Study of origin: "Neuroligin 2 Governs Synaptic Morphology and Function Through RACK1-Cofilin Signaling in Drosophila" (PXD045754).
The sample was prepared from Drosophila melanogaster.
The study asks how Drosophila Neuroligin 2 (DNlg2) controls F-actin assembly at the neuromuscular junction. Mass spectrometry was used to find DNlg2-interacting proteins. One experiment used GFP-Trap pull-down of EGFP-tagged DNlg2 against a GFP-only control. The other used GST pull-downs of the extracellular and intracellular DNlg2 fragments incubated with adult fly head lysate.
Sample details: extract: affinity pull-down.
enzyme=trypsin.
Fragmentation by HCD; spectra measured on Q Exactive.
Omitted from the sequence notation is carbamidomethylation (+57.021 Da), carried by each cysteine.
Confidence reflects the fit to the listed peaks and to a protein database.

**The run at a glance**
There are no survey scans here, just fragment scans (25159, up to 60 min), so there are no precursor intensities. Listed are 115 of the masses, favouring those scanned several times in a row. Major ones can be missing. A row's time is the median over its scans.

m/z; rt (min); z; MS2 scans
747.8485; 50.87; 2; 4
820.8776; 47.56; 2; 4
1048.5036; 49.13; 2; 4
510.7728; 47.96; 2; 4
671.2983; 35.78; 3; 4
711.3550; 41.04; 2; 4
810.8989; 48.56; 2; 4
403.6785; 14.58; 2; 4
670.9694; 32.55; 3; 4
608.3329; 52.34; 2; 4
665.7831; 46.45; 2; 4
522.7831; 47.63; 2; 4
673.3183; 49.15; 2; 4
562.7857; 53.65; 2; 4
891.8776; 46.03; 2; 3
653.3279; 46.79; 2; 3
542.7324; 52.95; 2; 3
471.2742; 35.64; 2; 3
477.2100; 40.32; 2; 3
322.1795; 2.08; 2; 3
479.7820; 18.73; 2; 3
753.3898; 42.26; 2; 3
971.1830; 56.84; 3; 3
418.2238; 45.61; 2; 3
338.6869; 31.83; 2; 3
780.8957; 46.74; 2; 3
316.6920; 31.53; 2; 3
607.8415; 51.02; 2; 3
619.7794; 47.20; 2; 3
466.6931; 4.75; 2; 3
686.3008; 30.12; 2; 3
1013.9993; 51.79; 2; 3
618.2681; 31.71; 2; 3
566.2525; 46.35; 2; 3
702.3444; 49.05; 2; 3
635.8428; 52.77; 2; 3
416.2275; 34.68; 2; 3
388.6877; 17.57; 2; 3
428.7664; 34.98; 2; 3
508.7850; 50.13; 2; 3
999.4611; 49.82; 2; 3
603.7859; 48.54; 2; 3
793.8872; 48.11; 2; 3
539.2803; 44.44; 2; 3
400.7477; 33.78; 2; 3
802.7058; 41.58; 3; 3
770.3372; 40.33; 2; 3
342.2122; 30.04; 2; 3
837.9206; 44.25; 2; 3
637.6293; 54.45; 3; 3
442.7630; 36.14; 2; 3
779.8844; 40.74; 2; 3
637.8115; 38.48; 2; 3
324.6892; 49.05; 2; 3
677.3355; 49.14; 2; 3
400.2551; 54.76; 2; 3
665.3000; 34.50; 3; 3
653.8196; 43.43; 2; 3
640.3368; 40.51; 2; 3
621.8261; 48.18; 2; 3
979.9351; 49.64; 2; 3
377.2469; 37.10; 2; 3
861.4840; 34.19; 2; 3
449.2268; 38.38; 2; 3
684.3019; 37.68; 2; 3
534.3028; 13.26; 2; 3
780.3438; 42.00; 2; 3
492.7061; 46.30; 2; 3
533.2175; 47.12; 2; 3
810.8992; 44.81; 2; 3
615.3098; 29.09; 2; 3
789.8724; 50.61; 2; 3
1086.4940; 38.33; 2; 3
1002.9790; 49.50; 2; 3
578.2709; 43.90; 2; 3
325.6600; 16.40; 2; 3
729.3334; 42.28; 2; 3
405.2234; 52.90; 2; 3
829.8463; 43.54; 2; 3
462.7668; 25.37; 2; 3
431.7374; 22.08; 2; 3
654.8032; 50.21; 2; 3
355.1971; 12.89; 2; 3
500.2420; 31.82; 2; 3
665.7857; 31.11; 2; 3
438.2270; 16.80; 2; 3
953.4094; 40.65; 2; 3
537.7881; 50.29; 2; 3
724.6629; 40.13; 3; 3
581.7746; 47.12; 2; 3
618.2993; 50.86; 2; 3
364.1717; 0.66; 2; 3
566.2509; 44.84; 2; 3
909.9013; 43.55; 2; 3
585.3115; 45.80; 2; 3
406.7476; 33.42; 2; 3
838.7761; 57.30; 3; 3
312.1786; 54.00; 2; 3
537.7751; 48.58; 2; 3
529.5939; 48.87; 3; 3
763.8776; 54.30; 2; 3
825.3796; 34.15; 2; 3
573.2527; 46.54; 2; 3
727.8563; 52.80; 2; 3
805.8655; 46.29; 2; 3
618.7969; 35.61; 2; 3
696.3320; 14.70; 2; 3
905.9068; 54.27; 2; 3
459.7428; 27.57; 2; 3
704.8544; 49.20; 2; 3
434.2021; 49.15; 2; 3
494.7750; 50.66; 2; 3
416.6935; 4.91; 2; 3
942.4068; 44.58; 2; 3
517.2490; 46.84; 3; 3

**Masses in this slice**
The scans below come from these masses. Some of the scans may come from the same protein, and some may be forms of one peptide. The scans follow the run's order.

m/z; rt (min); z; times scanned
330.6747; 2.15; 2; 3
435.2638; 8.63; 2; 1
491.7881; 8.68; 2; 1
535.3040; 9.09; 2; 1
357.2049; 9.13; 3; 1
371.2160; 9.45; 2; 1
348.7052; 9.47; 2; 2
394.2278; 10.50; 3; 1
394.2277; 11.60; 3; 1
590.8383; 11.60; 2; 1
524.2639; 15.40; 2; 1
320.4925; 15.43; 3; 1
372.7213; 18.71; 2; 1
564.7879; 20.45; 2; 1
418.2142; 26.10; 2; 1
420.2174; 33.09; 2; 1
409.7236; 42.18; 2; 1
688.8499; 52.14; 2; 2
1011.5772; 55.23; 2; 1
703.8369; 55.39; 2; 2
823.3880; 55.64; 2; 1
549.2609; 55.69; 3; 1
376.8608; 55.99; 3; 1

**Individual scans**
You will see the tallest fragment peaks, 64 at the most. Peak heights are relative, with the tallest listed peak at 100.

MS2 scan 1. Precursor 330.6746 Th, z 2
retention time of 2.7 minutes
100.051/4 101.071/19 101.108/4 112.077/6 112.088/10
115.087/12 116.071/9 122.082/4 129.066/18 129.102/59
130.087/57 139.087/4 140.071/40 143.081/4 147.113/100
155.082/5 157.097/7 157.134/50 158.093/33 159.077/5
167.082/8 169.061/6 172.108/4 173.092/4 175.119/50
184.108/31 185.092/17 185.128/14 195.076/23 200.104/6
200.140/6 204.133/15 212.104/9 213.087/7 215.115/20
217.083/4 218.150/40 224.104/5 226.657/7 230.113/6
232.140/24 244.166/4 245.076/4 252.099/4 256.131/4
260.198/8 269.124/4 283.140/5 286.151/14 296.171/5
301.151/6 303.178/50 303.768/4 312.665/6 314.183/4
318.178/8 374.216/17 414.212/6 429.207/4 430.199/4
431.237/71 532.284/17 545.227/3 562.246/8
Call: QTGAAGR
Conf.: firm, 99%
Source protein: Succinate--CoA ligase [ADP-forming] subunit beta, mitochondrial (ScsbetaA, Q95U38)
Peak identities: 101.071 [a1], 112.088 [immonium R-NH3], 158.093 [y1-NH3], 175.119 [y1], 200.104 [internal GAA], 212.104 [b2-H2O], 213.087 [b2-NH3], 215.115 [y2-NH3], 230.113 [b2], 232.140 [y2], 269.124 [b3-H2O], 286.151 [y3-NH3], 301.151 [internal TGAA], 303.178 [y3], 374.216 [y4], 414.212 [y5-NH3], 429.207 [b5], 431.237 [y5], 532.284 [y6]

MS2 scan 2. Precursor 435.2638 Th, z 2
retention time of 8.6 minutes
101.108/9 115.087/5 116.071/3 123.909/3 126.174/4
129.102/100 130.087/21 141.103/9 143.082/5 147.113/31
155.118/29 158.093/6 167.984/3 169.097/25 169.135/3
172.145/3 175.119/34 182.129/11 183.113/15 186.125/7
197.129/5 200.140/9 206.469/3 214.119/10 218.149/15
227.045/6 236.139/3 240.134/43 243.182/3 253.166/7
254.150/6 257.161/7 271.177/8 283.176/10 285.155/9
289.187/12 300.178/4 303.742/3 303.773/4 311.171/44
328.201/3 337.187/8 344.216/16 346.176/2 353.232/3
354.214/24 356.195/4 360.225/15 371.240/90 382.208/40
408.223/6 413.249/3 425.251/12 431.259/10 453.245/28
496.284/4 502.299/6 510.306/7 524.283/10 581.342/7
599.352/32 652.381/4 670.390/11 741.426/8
Call: KAAPAAAAAK
Conf.: firm, 99%
Source protein: Large ribosomal subunit protein eL22 (RpL22, P50887)
Peak identities: 101.108 [a1], 129.102 [y1-H2O], 130.087 [y1-NH3], 147.113 [y1], 172.145 [a2], 182.129 [b2-H2O], 183.113 [b2-NH3], 200.140 [b2], 214.119 [internal AAA], 218.149 [y2], 240.134 [internal AAP], 243.182 [a3], 253.166 [b3-H2O], 254.150 [b3-NH3], 271.177 [b3], 285.155 [internal AAAA], 289.187 [y3], 300.178 [y7++], 311.171 [internal AAPA], 360.225 [y4], 382.208 [internal PAAAA], 431.259 [y5], 453.245 [internal PAAAAA], 502.299 [y6], 510.306 [b6], 581.342 [b7], 599.352 [y7], 652.381 [b8], 670.390 [y8], 741.426 [y9]

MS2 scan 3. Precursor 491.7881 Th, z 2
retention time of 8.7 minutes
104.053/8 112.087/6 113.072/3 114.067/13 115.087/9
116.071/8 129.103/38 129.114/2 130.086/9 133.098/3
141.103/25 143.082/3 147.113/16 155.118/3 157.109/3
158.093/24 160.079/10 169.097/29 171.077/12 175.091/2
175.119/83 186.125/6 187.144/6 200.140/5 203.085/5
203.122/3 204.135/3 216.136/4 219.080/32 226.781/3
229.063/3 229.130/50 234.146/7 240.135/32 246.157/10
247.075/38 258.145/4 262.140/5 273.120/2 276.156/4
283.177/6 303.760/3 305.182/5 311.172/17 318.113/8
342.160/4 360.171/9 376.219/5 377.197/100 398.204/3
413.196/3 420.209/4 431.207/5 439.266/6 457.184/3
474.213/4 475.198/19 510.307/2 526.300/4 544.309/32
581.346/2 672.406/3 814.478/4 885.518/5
Call: PAAAKPAAASK
Conf.: firm, 99%
Source protein: Large ribosomal subunit protein eL22 (RpL22, P50887)
Peak identities: 129.103 [y1-H2O], 130.086 [y1-NH3], 141.103 [a2], 147.113 [y1], 169.097 [b2], 216.136 [y2-H2O], 234.146 [y2], 240.135 [b3], 283.177 [a4], 305.182 [y3], 311.172 [b4], 376.219 [y4], 398.204 [internal PAAAS], 439.266 [b5], 526.300 [y6-H2O], 544.309 [y6], 672.406 [y7], 814.478 [y9], 885.518 [y10]

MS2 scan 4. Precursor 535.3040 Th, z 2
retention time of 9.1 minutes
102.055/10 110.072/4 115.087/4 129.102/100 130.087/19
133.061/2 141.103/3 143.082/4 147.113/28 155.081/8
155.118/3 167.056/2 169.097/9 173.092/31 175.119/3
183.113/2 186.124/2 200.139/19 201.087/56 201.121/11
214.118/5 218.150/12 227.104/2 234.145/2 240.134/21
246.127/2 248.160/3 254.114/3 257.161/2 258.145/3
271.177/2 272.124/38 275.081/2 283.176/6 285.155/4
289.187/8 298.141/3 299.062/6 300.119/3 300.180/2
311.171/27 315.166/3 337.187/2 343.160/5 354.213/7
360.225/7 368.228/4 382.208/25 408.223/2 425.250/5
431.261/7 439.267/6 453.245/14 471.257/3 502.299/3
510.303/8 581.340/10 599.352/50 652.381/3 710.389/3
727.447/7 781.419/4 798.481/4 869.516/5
Call: AEAAKPAAAAAK
Conf.: firm, 99%
Source protein: Large ribosomal subunit protein eL22 (RpL22, P50887)
Peak identities: 102.055 [immonium E], 115.087 [internal AA-CO], 129.102 [y1-H2O], 130.087 [y1-NH3], 141.103 [internal PA-CO], 143.082 [internal AA], 147.113 [y1], 169.097 [internal PA], 173.092 [a2], 200.139 [y2-H2O], 201.087 [b2], 201.121 [y2-NH3], 214.118 [internal AAA], 218.150 [y2], 240.134 [internal PAA], 254.114 [b3-H2O], 271.177 [y3-H2O], 272.124 [b3], 285.155 [internal AAAA], 289.187 [y3], 300.180 [y7++], 311.171 [b7-H2O++], 315.166 [a4], 343.160 [b4], 360.225 [y4], 368.228 [internal AAKP], 382.208 [b9-H2O++], 431.261 [y5], 453.245 [b5-H2O], 471.257 [b5], 502.299 [y6], 599.352 [y7], 710.389 [b8], 727.447 [y8], 781.419 [b9], 798.481 [y9], 869.516 [y10]

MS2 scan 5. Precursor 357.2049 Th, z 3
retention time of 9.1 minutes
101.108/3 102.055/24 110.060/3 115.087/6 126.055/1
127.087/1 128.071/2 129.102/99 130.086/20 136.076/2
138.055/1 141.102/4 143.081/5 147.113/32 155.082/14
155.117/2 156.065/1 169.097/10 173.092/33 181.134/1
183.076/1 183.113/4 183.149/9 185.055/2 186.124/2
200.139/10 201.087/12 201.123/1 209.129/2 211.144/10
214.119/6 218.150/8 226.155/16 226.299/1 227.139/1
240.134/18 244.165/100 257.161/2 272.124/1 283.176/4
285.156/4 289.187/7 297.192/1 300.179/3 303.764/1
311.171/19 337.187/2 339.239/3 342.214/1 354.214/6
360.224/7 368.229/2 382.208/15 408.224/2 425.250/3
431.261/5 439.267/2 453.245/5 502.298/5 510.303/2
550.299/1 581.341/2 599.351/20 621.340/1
The same neutral mass as scan 4, in a different charge state and at about the same time. The peaks in common include that scan's y1, y2, y3, y4, y5, y6, y7 and y7++.
Call: AEAAKPAAAAAK
Conf.: firm, 99%
Source protein: Large ribosomal subunit protein eL22 (RpL22, P50887)
Peak identities: 101.108 [immonium K], 102.055 [immonium E], 129.102 [y1-H2O], 130.086 [y1-NH3], 147.113 [y1], 173.092 [a2], 183.076 [b2-H2O], 200.139 [y2-H2O], 201.087 [b2], 201.123 [y2-NH3], 214.119 [internal AAA], 218.150 [y2], 240.134 [internal PAA], 272.124 [b3], 285.156 [internal AAAA], 289.187 [y3], 297.192 [internal AKP], 300.179 [y7++], 311.171 [b7-H2O++], 342.214 [y4-H2O], 360.224 [y4], 368.229 [internal AAKP], 382.208 [b9-H2O++], 431.261 [y5], 453.245 [b5-H2O], 502.298 [y6], 550.299 [b6-H2O], 599.351 [y7], 621.340 [b7-H2O]

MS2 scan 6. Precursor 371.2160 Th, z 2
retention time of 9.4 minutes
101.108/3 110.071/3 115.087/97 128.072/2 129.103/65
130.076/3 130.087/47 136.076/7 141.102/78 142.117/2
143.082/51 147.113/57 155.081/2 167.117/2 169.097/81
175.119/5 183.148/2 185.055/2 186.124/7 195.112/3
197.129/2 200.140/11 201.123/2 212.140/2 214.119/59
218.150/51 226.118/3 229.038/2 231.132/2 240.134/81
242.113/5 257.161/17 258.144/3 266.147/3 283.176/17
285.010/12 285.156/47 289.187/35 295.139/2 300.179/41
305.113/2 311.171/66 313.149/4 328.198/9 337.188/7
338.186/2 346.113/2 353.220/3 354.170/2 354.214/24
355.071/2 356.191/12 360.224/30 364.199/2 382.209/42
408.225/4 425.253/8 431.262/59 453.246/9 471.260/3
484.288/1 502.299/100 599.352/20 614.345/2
Relative to scan 2, this peptide measures about 128.10 Da lighter. The peaks in common include that scan's y1, y2, y3, y4, y5, y6, y7 and y7++. Shifted by that mass: that scan's b3 to 143.082 (b2 here), b6 to 382.209 (b5 here), b7 to 453.246 (b6 here).
Call: AAPAAAAAK
Conf.: firm, 99%
Source protein: Large ribosomal subunit protein eL22 (RpL22, P50887)
Peak identities: 101.108 [immonium K], 115.087 [a2], 129.103 [y1-H2O], 130.087 [y1-NH3], 141.102 [internal AP-CO], 143.082 [b2], 147.113 [y1], 169.097 [internal AP], 200.140 [y2-H2O], 201.123 [y2-NH3], 212.140 [a3], 214.119 [internal AAA], 218.150 [y2], 240.134 [b3], 283.176 [a4], 285.156 [internal AAAA], 289.187 [y3], 300.179 [y7++], 311.171 [b4], 354.214 [a5], 360.224 [y4], 364.199 [b5-H2O], 382.209 [b5], 425.253 [a6], 431.262 [y5], 453.246 [b6], 502.299 [y6], 599.352 [y7]

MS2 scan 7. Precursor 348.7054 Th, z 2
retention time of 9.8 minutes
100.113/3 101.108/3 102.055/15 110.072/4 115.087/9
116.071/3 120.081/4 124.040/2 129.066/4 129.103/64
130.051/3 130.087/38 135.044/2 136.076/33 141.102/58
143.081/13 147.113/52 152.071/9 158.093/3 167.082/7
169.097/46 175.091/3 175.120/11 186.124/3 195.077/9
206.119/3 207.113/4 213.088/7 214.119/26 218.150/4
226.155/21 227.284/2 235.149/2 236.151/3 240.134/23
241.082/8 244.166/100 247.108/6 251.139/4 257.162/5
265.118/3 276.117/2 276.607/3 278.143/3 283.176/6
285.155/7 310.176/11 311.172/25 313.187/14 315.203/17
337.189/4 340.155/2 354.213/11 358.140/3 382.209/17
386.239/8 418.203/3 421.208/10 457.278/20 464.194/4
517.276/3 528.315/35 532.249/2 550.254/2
Call: APAAAAPK
Conf.: good, 95%
Source protein: Large ribosomal subunit protein eL22 (RpL22, P50887)
Peak identities: 101.108 [immonium K], 115.087 [internal AA-CO], 129.103 [y1-H2O], 130.087 [y1-NH3], 141.102 [a2], 143.081 [internal AA], 147.113 [y1], 169.097 [b2], 214.119 [internal AAA], 226.155 [y2-H2O], 240.134 [b3], 244.166 [y2], 283.176 [a4], 285.155 [internal AAAA], 311.172 [b4], 313.187 [y7++], 315.203 [y3], 354.213 [a5], 382.209 [b5], 386.239 [y4], 457.278 [y5], 528.315 [y6]

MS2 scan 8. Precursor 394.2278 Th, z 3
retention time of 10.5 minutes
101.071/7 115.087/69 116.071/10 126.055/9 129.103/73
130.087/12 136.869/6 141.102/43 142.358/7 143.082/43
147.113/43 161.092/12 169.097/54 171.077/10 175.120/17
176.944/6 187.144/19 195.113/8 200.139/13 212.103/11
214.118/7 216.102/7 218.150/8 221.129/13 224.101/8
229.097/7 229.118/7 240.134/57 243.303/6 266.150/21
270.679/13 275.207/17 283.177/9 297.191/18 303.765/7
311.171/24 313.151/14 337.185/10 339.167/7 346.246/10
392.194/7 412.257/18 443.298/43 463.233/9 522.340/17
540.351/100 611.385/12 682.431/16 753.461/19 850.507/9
Call: AASTPAAAPPAKK
Conf.: firm, 99%
Source protein: Large ribosomal subunit protein eL22 (RpL22, P50887)
Peak identities: 115.087 [a2], 129.103 [y1-H2O], 130.087 [y1-NH3], 141.102 [internal PA-CO], 143.082 [b2], 147.113 [y1], 169.097 [internal PA], 195.113 [internal PP], 200.139 [internal AK], 212.103 [b3-H2O], 214.118 [internal AAA], 240.134 [internal PAA], 266.150 [internal APP], 270.679 [y5++], 275.207 [y2], 297.191 [internal PAK], 311.171 [internal PAAA], 313.151 [b4-H2O], 337.185 [internal AAPP], 346.246 [y3], 443.298 [y4], 540.351 [y5], 611.385 [y6], 682.431 [y7], 753.461 [y8], 850.507 [y9]

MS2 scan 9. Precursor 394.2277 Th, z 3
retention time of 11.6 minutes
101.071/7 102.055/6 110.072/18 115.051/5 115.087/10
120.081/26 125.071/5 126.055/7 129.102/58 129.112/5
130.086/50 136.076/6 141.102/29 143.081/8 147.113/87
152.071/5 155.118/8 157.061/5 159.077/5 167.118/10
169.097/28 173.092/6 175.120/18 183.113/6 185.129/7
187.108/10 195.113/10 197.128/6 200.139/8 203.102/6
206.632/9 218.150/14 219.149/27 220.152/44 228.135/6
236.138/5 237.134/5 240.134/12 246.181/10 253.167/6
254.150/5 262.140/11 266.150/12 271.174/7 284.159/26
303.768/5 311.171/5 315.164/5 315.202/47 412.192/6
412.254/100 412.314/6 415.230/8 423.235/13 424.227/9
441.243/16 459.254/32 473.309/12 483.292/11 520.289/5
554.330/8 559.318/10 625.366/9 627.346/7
Call: KAASTPAAAPPAK
Conf.: firm, 99%
Source protein: Large ribosomal subunit protein eL22 (RpL22, P50887)
Peak identities: 115.087 [internal AA-CO], 129.102 [y1-H2O], 130.086 [y1-NH3], 141.102 [internal PA-CO], 143.081 [internal AA], 147.113 [y1], 159.077 [internal AS], 167.118 [internal PP-CO], 169.097 [internal PA], 183.113 [b2-NH3], 195.113 [internal PP], 200.139 [b2], 206.632 [y4++], 218.150 [y2], 240.134 [internal PAA], 253.167 [b3-H2O], 254.150 [b3-NH3], 266.150 [internal APP], 271.174 [b3], 311.171 [internal PAAA], 315.202 [y3], 412.254 [y4], 441.243 [b5-H2O], 459.254 [b5], 483.292 [y5], 554.330 [y6], 625.366 [y7], 627.346 [b7]

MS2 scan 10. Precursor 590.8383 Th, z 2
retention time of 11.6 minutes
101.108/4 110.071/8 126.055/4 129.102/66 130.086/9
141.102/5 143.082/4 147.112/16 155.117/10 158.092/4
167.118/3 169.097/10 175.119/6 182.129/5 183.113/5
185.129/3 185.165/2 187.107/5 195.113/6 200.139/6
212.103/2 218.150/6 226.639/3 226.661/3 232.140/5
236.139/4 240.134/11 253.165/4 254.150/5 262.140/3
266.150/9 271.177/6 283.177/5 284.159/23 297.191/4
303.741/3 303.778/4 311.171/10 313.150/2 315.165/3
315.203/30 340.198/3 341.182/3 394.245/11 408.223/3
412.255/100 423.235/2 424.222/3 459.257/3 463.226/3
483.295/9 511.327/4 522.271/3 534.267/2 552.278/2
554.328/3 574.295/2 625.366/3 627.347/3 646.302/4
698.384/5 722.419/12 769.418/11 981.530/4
The same neutral mass as scan 9, at another charge and at about the same time. Shared peaks include scan 9's b7, y1, y2, y3, y4, y5, y6 and y7.
Call: KAASTPAAAPPAK
Conf.: firm, 99%
Source protein: Large ribosomal subunit protein eL22 (RpL22, P50887)
Peak identities: 101.108 [a1], 129.102 [y1-H2O], 130.086 [y1-NH3], 141.102 [internal PA-CO], 143.082 [internal AA], 147.112 [y1], 167.118 [internal PP-CO], 169.097 [internal PA], 182.129 [b2-H2O], 183.113 [b2-NH3], 195.113 [internal PP], 200.139 [b2], 218.150 [y2], 240.134 [internal PAA], 253.165 [b3-H2O], 254.150 [b3-NH3], 266.150 [internal APP], 271.177 [b3], 297.191 [y3-H2O], 311.171 [internal PAAA], 315.203 [y3], 340.198 [b4-H2O], 341.182 [b4-NH3], 394.245 [y4-H2O], 408.223 [internal PAAAP], 412.255 [y4], 459.257 [b5], 483.295 [y5], 554.328 [y6], 625.366 [y7], 627.347 [b7], 698.384 [b8], 722.419 [y8], 769.418 [b9], 981.530 [y11]

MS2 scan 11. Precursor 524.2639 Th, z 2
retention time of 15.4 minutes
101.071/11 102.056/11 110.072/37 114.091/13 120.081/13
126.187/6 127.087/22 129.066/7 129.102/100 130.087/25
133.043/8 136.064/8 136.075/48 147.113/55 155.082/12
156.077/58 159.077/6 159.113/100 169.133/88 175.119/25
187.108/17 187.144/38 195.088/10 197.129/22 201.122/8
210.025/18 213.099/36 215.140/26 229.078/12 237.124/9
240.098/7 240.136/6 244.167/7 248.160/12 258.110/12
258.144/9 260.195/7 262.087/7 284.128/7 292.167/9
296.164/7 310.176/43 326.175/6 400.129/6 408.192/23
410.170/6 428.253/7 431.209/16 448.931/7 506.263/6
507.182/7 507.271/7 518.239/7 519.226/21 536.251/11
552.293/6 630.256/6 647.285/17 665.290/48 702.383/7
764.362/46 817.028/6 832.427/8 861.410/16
Call: SVPVEQCTK
Conf.: good, 90%
Source protein: Conserved oligomeric Golgi complex subunit 2 (Cog2, Q9VF78)
Peak identities: 101.071 [immonium Q], 102.056 [immonium E], 129.102 [y1-H2O], 130.087 [y1-NH3], 133.043 [immonium C(cam)], 147.113 [y1], 159.113 [a2], 187.108 [b2], 248.160 [y2], 408.192 [y3], 431.209 [y7++], 518.239 [y4-H2O], 519.226 [y4-NH3], 536.251 [y4], 647.285 [y5-H2O], 665.290 [y5], 764.362 [y6], 861.410 [y7]

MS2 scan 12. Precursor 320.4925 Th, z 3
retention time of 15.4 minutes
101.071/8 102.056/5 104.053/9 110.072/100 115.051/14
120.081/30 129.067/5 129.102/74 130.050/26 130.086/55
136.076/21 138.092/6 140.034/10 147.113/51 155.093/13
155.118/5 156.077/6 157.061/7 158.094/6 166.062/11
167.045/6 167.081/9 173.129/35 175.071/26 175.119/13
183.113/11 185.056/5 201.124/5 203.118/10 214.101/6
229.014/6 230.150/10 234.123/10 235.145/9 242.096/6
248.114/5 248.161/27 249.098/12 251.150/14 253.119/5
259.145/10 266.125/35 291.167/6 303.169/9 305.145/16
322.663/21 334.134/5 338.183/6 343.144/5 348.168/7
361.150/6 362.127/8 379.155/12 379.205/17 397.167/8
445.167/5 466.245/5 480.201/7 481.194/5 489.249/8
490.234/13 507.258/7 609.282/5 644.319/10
Call: DSIHQMTK
Conf.: firm, 99%
Source protein: Dynamin-like GTPase OPA1, mitochondrial (Opa1, A1Z9N0)
Peak identities: 101.071 [immonium Q], 104.053 [immonium M], 110.072 [immonium H], 129.102 [y1-H2O], 130.086 [y1-NH3], 147.113 [y1], 175.071 [a2], 185.056 [b2-H2O], 230.150 [y2-H2O], 248.161 [y2], 322.663 [y5++], 338.183 [internal SIH], 379.205 [y3], 397.167 [internal HQM], 489.249 [y4-H2O], 490.234 [y4-NH3], 507.258 [y4], 644.319 [y5]

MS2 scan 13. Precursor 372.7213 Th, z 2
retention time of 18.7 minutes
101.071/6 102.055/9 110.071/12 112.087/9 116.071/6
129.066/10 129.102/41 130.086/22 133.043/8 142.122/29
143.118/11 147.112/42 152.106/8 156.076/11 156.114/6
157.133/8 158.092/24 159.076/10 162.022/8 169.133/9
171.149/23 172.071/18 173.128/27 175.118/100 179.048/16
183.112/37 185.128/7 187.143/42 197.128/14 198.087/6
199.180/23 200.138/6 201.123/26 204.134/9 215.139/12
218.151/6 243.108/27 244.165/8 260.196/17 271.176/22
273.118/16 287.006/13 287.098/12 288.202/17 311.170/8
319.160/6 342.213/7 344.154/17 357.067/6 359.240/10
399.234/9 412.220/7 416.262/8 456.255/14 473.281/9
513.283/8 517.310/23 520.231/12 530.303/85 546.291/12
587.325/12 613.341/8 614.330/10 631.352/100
Call: ITGNALR
Conf.: firm, 99%
Source protein: Dynamin-like GTPase OPA1, mitochondrial (Opa1, A1Z9N0)
Peak identities: 112.087 [immonium R-NH3], 157.133 [internal AL-CO], 158.092 [y1-NH3], 159.076 [internal TG], 172.071 [internal GN], 175.118 [y1], 185.128 [internal AL], 187.143 [a2], 197.128 [b2-H2O], 215.139 [b2], 243.108 [internal GNA], 244.165 [a3], 271.176 [y2-NH3], 273.118 [internal TGN], 288.202 [y2], 342.213 [y3-NH3], 344.154 [internal TGNA], 359.240 [y3], 456.255 [y4-NH3], 473.281 [y4], 513.283 [y5-NH3], 530.303 [y5], 613.341 [y6-H2O], 614.330 [y6-NH3], 631.352 [y6]

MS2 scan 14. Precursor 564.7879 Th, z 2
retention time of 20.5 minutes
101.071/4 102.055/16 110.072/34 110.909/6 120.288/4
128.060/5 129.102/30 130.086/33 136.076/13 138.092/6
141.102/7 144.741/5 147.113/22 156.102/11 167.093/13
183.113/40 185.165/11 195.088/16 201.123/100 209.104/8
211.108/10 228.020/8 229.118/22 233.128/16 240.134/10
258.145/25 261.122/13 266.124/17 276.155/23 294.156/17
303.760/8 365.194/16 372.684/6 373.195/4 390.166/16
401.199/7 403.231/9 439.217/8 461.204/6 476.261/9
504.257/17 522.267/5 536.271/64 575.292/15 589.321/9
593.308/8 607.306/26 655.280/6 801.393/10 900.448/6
Call: EVVGHAPYEK
Conf.: firm, 99%
Source protein: Large ribosomal subunit protein eL36 (RpL36, P49630)
Peak identities: 102.055 [a1], 110.072 [immonium H], 129.102 [y1-H2O], 130.086 [y1-NH3], 136.076 [immonium Y], 147.113 [y1], 167.093 [internal GH-CO], 195.088 [internal GH], 201.123 [a2], 209.104 [internal HA], 211.108 [b2-H2O], 229.118 [b2], 233.128 [internal PY-CO], 258.145 [y2-H2O], 261.122 [internal PY], 266.124 [internal GHA], 276.155 [y2], 294.156 [internal VGH], 365.194 [internal VGHA], 372.684 [y6++], 390.166 [internal PYE], 401.199 [y7++], 439.217 [y3], 461.204 [internal APYE], 504.257 [b5-H2O], 522.267 [b5], 536.271 [y4], 575.292 [b6-H2O], 593.308 [b6], 607.306 [y5], 801.393 [y7], 900.448 [y8]

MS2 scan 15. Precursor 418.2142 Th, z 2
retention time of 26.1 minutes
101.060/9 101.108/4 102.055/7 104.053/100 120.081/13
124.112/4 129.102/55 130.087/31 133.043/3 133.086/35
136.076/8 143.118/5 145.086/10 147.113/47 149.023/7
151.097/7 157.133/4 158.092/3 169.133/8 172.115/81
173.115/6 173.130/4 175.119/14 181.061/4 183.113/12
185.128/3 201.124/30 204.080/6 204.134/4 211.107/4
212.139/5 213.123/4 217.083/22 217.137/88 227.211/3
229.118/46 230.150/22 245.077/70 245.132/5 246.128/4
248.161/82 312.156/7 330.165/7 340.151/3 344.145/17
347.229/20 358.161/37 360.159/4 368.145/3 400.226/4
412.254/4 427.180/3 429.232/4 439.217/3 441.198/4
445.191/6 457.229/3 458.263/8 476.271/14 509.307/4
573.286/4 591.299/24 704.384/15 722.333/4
Call: MLDEVTK
Conf.: firm, 99%
Source protein: hydroxymethylglutaryl-CoA lyase (Hmgcl, Q9VM58)
Peak identities: 101.108 [immonium K], 102.055 [immonium E], 104.053 [immonium M], 129.102 [y1-H2O], 130.087 [y1-NH3], 147.113 [y1], 173.130 [internal VT-CO], 183.113 [internal VT-H2O], 201.124 [internal VT], 217.083 [internal DE-CO], 217.137 [a2], 229.118 [internal LD], 230.150 [y2-H2O], 245.077 [internal DE], 245.132 [b2], 248.161 [y2], 312.156 [internal EVT-H2O], 330.165 [internal EVT], 340.151 [internal LDE-H2O], 344.145 [internal DEV], 347.229 [y3], 358.161 [internal LDE], 360.159 [b3], 445.191 [internal DEVT], 457.229 [internal LDEV], 458.263 [y4-H2O], 476.271 [y4], 573.286 [y5-H2O], 591.299 [y5], 704.384 [y6]

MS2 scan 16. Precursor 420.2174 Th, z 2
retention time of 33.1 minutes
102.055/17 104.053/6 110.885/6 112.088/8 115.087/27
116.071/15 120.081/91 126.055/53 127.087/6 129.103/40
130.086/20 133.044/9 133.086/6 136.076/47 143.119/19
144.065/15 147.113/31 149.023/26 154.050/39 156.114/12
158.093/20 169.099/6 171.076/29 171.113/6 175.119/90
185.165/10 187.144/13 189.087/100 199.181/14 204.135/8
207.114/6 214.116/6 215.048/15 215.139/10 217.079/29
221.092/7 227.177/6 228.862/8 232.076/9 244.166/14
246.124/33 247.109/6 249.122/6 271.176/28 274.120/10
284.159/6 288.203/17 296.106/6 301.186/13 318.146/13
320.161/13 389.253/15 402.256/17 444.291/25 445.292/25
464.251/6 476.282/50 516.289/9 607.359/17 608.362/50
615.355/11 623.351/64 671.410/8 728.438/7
Call: SEFSTLR
Conf.: firm, 98%
Source protein: RE32163p (Snx1, Q8MS29)
Peak identities: 102.055 [immonium E], 112.088 [immonium R-NH3], 120.081 [immonium F], 158.093 [y1-NH3], 175.119 [y1], 189.087 [a2], 217.079 [b2], 271.176 [y2-NH3], 288.203 [y2], 389.253 [y3], 476.282 [y4], 623.351 [y5]

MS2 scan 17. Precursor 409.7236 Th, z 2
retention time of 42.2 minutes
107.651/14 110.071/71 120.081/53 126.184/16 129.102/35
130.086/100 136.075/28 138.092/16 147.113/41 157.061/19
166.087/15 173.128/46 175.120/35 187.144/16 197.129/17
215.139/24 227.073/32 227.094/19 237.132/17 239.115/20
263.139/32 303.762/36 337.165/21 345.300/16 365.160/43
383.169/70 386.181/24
Call: unassigned

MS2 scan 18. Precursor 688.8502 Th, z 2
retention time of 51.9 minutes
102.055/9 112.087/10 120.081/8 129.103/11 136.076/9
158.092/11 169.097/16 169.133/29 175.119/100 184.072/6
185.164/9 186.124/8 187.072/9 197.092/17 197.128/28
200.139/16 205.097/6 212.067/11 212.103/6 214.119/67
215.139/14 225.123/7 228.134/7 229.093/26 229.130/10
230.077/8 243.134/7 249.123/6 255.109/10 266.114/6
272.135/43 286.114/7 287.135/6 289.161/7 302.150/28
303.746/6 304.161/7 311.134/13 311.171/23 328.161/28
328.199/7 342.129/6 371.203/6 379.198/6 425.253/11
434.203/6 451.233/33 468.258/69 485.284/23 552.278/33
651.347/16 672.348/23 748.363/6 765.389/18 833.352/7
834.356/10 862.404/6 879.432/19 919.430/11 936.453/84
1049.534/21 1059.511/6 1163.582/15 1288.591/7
Call: VNNLGNNVTFER
Conf.: firm, 99%
Source protein: Large ribosomal subunit protein eL22 (RpL22, P50887)
Peak identities: 102.055 [immonium E], 112.087 [immonium R-NH3], 120.081 [immonium F], 158.092 [y1-NH3], 175.119 [y1], 186.124 [a2], 197.092 [b2-NH3], 200.139 [internal NL-CO], 214.119 [b2], 228.134 [internal NL], 229.093 [internal NN], 249.123 [internal TF], 286.114 [internal GNN], 287.135 [y2-NH3], 304.161 [y2], 311.134 [b3-NH3], 328.161 [b3], 434.203 [y3-NH3], 451.233 [y3], 552.278 [y4], 651.347 [y5], 748.363 [y6-NH3], 765.389 [y6], 862.404 [y7-NH3], 879.432 [y7], 919.430 [y8-NH3], 936.453 [y8], 1049.534 [y9], 1163.582 [y10]

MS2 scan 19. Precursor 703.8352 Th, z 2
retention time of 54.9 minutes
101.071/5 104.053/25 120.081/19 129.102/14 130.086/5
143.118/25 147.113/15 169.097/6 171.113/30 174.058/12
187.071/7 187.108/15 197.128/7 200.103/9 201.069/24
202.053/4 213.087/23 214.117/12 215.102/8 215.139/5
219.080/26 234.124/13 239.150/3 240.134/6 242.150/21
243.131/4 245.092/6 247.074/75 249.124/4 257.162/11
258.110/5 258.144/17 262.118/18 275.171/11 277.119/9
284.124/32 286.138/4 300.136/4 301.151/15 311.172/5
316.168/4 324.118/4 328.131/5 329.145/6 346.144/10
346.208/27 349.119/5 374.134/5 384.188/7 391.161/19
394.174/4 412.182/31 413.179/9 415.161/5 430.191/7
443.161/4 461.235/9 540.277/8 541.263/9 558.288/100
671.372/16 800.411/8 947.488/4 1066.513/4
Call: MDVNFEIPDAQK
Conf.: firm, 99%
Source protein: Succinate--CoA ligase [ADP-forming] subunit beta, mitochondrial (ScsbetaA, Q95U38)
Peak identities: 101.071 [immonium Q], 104.053 [immonium M], 120.081 [immonium F], 129.102 [y1-H2O], 130.086 [y1-NH3], 147.113 [y1], 187.071 [internal DA], 187.108 [internal DV-CO], 200.103 [internal AQ], 213.087 [internal PD], 214.117 [internal VN], 215.102 [internal DV], 219.080 [a2], 234.124 [internal NF-CO], 247.074 [b2], 249.124 [internal FE-CO], 257.162 [y2-H2O], 258.144 [y2-NH3], 262.118 [internal NF], 275.171 [y2], 277.119 [internal FE], 284.124 [internal PDA], 328.131 [b3-H2O], 329.145 [internal DVN], 346.144 [b3], 346.208 [y3], 391.161 [internal NFE], 412.182 [internal PDAQ], 443.161 [b4-NH3], 461.235 [y4], 540.277 [y5-H2O], 541.263 [y5-NH3], 558.288 [y5], 671.372 [y6], 800.411 [y7], 947.488 [y8]

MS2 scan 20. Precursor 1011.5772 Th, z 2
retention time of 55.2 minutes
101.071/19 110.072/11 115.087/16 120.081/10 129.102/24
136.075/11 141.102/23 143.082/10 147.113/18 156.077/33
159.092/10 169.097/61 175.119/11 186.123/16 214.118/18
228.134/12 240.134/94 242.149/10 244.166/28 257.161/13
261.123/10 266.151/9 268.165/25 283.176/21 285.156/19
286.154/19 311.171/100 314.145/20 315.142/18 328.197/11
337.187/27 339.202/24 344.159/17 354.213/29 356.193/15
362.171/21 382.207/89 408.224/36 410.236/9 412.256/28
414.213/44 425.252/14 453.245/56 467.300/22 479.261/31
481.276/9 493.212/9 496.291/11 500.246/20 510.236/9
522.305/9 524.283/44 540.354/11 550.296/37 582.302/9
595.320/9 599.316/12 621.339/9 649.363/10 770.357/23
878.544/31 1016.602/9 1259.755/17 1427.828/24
Call: AAAPAAAAPAPAAAAPAVAKPAPK
Conf.: firm, 99%
Source protein: Large ribosomal subunit protein eL22 (RpL22, P50887)
Peak identities: 115.087 [a2], 129.102 [y1-H2O], 143.082 [b2], 147.113 [y1], 186.123 [a3], 214.118 [b3], 240.134 [internal AAP], 242.149 [internal AVA], 244.166 [y2], 266.151 [internal PAP], 268.165 [internal PAV], 283.176 [a4], 285.156 [internal AAAA], 311.171 [b4], 337.187 [internal APAP], 339.202 [internal APAV], 354.213 [a5], 382.207 [b5], 408.224 [internal PAPAA], 412.256 [y4], 425.252 [a6], 453.245 [b6], 467.300 [internal PAVAK], 479.261 [internal PAAAAP], 496.291 [a7], 524.283 [b7], 540.354 [y5], 595.320 [b8], 878.544 [y9], 1259.755 [y14], 1427.828 [y16]

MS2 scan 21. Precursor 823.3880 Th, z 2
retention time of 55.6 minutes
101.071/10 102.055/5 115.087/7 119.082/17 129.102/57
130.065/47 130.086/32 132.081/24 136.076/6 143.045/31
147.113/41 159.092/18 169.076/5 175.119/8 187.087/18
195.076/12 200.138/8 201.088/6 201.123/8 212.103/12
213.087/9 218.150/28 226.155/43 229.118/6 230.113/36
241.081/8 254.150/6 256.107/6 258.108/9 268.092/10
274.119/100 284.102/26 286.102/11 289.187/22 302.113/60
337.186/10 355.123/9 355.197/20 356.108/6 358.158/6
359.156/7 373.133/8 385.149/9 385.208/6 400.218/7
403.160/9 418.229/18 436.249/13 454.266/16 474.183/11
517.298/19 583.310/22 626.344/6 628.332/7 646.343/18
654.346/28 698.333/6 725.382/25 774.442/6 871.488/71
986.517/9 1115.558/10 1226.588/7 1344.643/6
Call: DWTQEDPKEVEAAK
Conf.: firm, 99%
Source protein: Succinate--CoA ligase [ADP-forming] subunit beta, mitochondrial (ScsbetaA, Q95U38)
Peak identities: 101.071 [immonium Q], 102.055 [immonium E], 129.102 [y1-H2O], 130.086 [y1-NH3], 147.113 [y1], 159.092 [immonium W], 200.138 [y2-H2O], 201.088 [internal EA], 201.123 [y2-NH3], 212.103 [internal TQ-H2O], 213.087 [internal DP], 218.150 [y2], 226.155 [internal PK], 229.118 [internal EV], 230.113 [internal TQ], 258.108 [internal QE], 274.119 [a2], 284.102 [b2-H2O], 289.187 [y3], 302.113 [b2], 337.186 [internal PKE-H2O], 355.123 [internal QED-H2O], 355.197 [internal PKE], 358.158 [internal EVE], 359.156 [internal TQE], 373.133 [internal QED], 385.149 [b3-H2O], 400.218 [y4-H2O], 403.160 [b3], 418.229 [y4], 436.249 [y8++], 454.266 [internal PKEV], 474.183 [internal TQED], 517.298 [y5], 583.310 [internal PKEVE], 628.332 [y6-H2O], 646.343 [y6], 654.346 [internal PKEVEA], 774.442 [y7], 871.488 [y8], 986.517 [y9], 1115.558 [y10], 1226.588 [y11-NH3]

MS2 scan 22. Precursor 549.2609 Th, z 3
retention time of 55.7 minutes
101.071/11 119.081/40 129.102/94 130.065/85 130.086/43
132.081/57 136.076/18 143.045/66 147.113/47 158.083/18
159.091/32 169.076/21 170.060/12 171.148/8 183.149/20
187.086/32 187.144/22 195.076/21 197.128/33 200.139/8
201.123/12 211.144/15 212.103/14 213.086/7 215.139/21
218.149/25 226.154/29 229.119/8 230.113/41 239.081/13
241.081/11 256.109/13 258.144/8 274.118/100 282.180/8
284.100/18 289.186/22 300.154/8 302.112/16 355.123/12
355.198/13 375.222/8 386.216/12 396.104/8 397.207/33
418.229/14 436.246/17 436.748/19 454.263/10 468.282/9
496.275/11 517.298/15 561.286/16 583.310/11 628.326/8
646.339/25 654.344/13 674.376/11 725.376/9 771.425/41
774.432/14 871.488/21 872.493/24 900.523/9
Same neutral mass as scan 21, in a different charge state and at about the same time. The peaks in common include that scan's y2, y3, y4, y5, y6, y7, y8 and y8++.
Call: DWTQEDPKEVEAAK
Conf.: firm, 99%
Source protein: Succinate--CoA ligase [ADP-forming] subunit beta, mitochondrial (ScsbetaA, Q95U38)
Peak identities: 101.071 [immonium Q], 129.102 [y1-H2O], 130.086 [y1-NH3], 147.113 [y1], 159.091 [immonium W], 200.139 [y2-H2O], 201.123 [y2-NH3], 218.149 [y2], 274.118 [a2], 284.100 [b2-H2O], 289.186 [y3], 300.154 [internal VEA], 302.112 [b2], 355.198 [internal PKE], 418.229 [y4], 436.246 [y8++], 436.748 [y8++ 13C], 454.263 [internal PKEV], 517.298 [y5], 583.310 [internal PKEVE], 628.326 [y6-H2O], 646.339 [y6], 654.344 [internal PKEVEA], 774.432 [y7], 871.488 [y8]

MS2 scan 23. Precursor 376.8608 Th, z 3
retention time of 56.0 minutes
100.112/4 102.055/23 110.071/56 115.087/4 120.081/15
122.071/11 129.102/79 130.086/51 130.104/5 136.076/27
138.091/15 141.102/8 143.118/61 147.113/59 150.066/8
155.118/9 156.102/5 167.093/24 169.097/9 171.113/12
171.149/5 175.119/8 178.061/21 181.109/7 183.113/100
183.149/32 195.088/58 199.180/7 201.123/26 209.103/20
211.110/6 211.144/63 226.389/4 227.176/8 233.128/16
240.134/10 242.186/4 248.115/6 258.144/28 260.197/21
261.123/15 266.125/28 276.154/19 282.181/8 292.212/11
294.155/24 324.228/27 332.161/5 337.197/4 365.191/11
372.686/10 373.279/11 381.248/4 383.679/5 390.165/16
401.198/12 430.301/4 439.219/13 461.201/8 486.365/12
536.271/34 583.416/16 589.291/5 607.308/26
The same neutral mass as scan 14, at another charge, but 36 min later. Shared peaks include scan 14's y1, y2, y3, y4, y5, y6++ and y7++.
Call: EVVGHAPYEK
Conf.: firm, 99%
Source protein: Large ribosomal subunit protein eL36 (RpL36, P49630)
Peak identities: 102.055 [a1], 110.071 [immonium H], 129.102 [y1-H2O], 130.086 [y1-NH3], 130.104 [y1-H2O 13C], 136.076 [immonium Y], 147.113 [y1], 201.123 [a2], 211.110 [b2-H2O], 258.144 [y2-H2O], 266.125 [internal GHA], 276.154 [y2], 294.155 [internal VGH], 332.161 [internal APY], 365.191 [internal VGHA], 372.686 [y6++], 390.165 [internal PYE], 401.198 [y7++], 439.219 [y3], 461.201 [internal APYE], 536.271 [y4], 589.291 [y5-H2O], 607.308 [y5]

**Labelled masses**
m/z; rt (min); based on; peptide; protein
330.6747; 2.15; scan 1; QTGAAGR; ScsbetaA
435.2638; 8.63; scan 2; KAAPAAAAAK; RpL22
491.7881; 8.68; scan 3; PAAAKPAAASK; RpL22
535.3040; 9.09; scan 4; AEAAKPAAAAAK; RpL22
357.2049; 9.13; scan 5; AEAAKPAAAAAK; RpL22
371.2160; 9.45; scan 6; AAPAAAAAK; RpL22
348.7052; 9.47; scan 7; APAAAAPK; RpL22
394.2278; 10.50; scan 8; AASTPAAAPPAKK; RpL22
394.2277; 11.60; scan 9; KAASTPAAAPPAK; RpL22
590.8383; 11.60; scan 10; KAASTPAAAPPAK; RpL22
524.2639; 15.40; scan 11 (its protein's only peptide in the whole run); SVPVEQCTK; Cog2 (rests on one peptide)
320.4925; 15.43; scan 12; DSIHQMTK; Opa1
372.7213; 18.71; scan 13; ITGNALR; Opa1
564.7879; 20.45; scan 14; EVVGHAPYEK; RpL36
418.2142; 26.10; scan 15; MLDEVTK; Hmgcl
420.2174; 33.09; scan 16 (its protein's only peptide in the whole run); SEFSTLR; Snx1 (rests on one peptide)
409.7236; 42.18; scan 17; no label; -
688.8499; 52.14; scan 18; VNNLGNNVTFER; RpL22
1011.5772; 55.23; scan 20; AAAPAAAAPAPAAAAPAVAKPAPK; RpL22
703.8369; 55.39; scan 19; MDVNFEIPDAQK; ScsbetaA
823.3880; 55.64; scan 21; DWTQEDPKEVEAAK; ScsbetaA
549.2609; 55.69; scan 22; DWTQEDPKEVEAAK; ScsbetaA
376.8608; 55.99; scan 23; EVVGHAPYEK; RpL36

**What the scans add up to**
- Scans 1, 19, 21 and 22: 3 peptides of Succinate--CoA ligase [ADP-forming] subunit beta, mitochondrial (ScsbetaA, Q95U38). These scans cover residues 129-135, 279-292 and 441-452 of its 503 residues.
- Scans 2, 3, 4, 5, 6, 7, 8, 9, 10, 18 and 20: 9 peptides of Large ribosomal subunit protein eL22 (RpL22, P50887). These scans cover residues 23-32, 40-51, 77-87, 93-100, 119-132, 138-161 and 225-236 of its 299 residues.
- Scans 12 and 13: 2 peptides of Dynamin-like GTPase OPA1, mitochondrial (Opa1, A1Z9N0). These scans cover residues 427-434 and 901-907 of its 972 residues.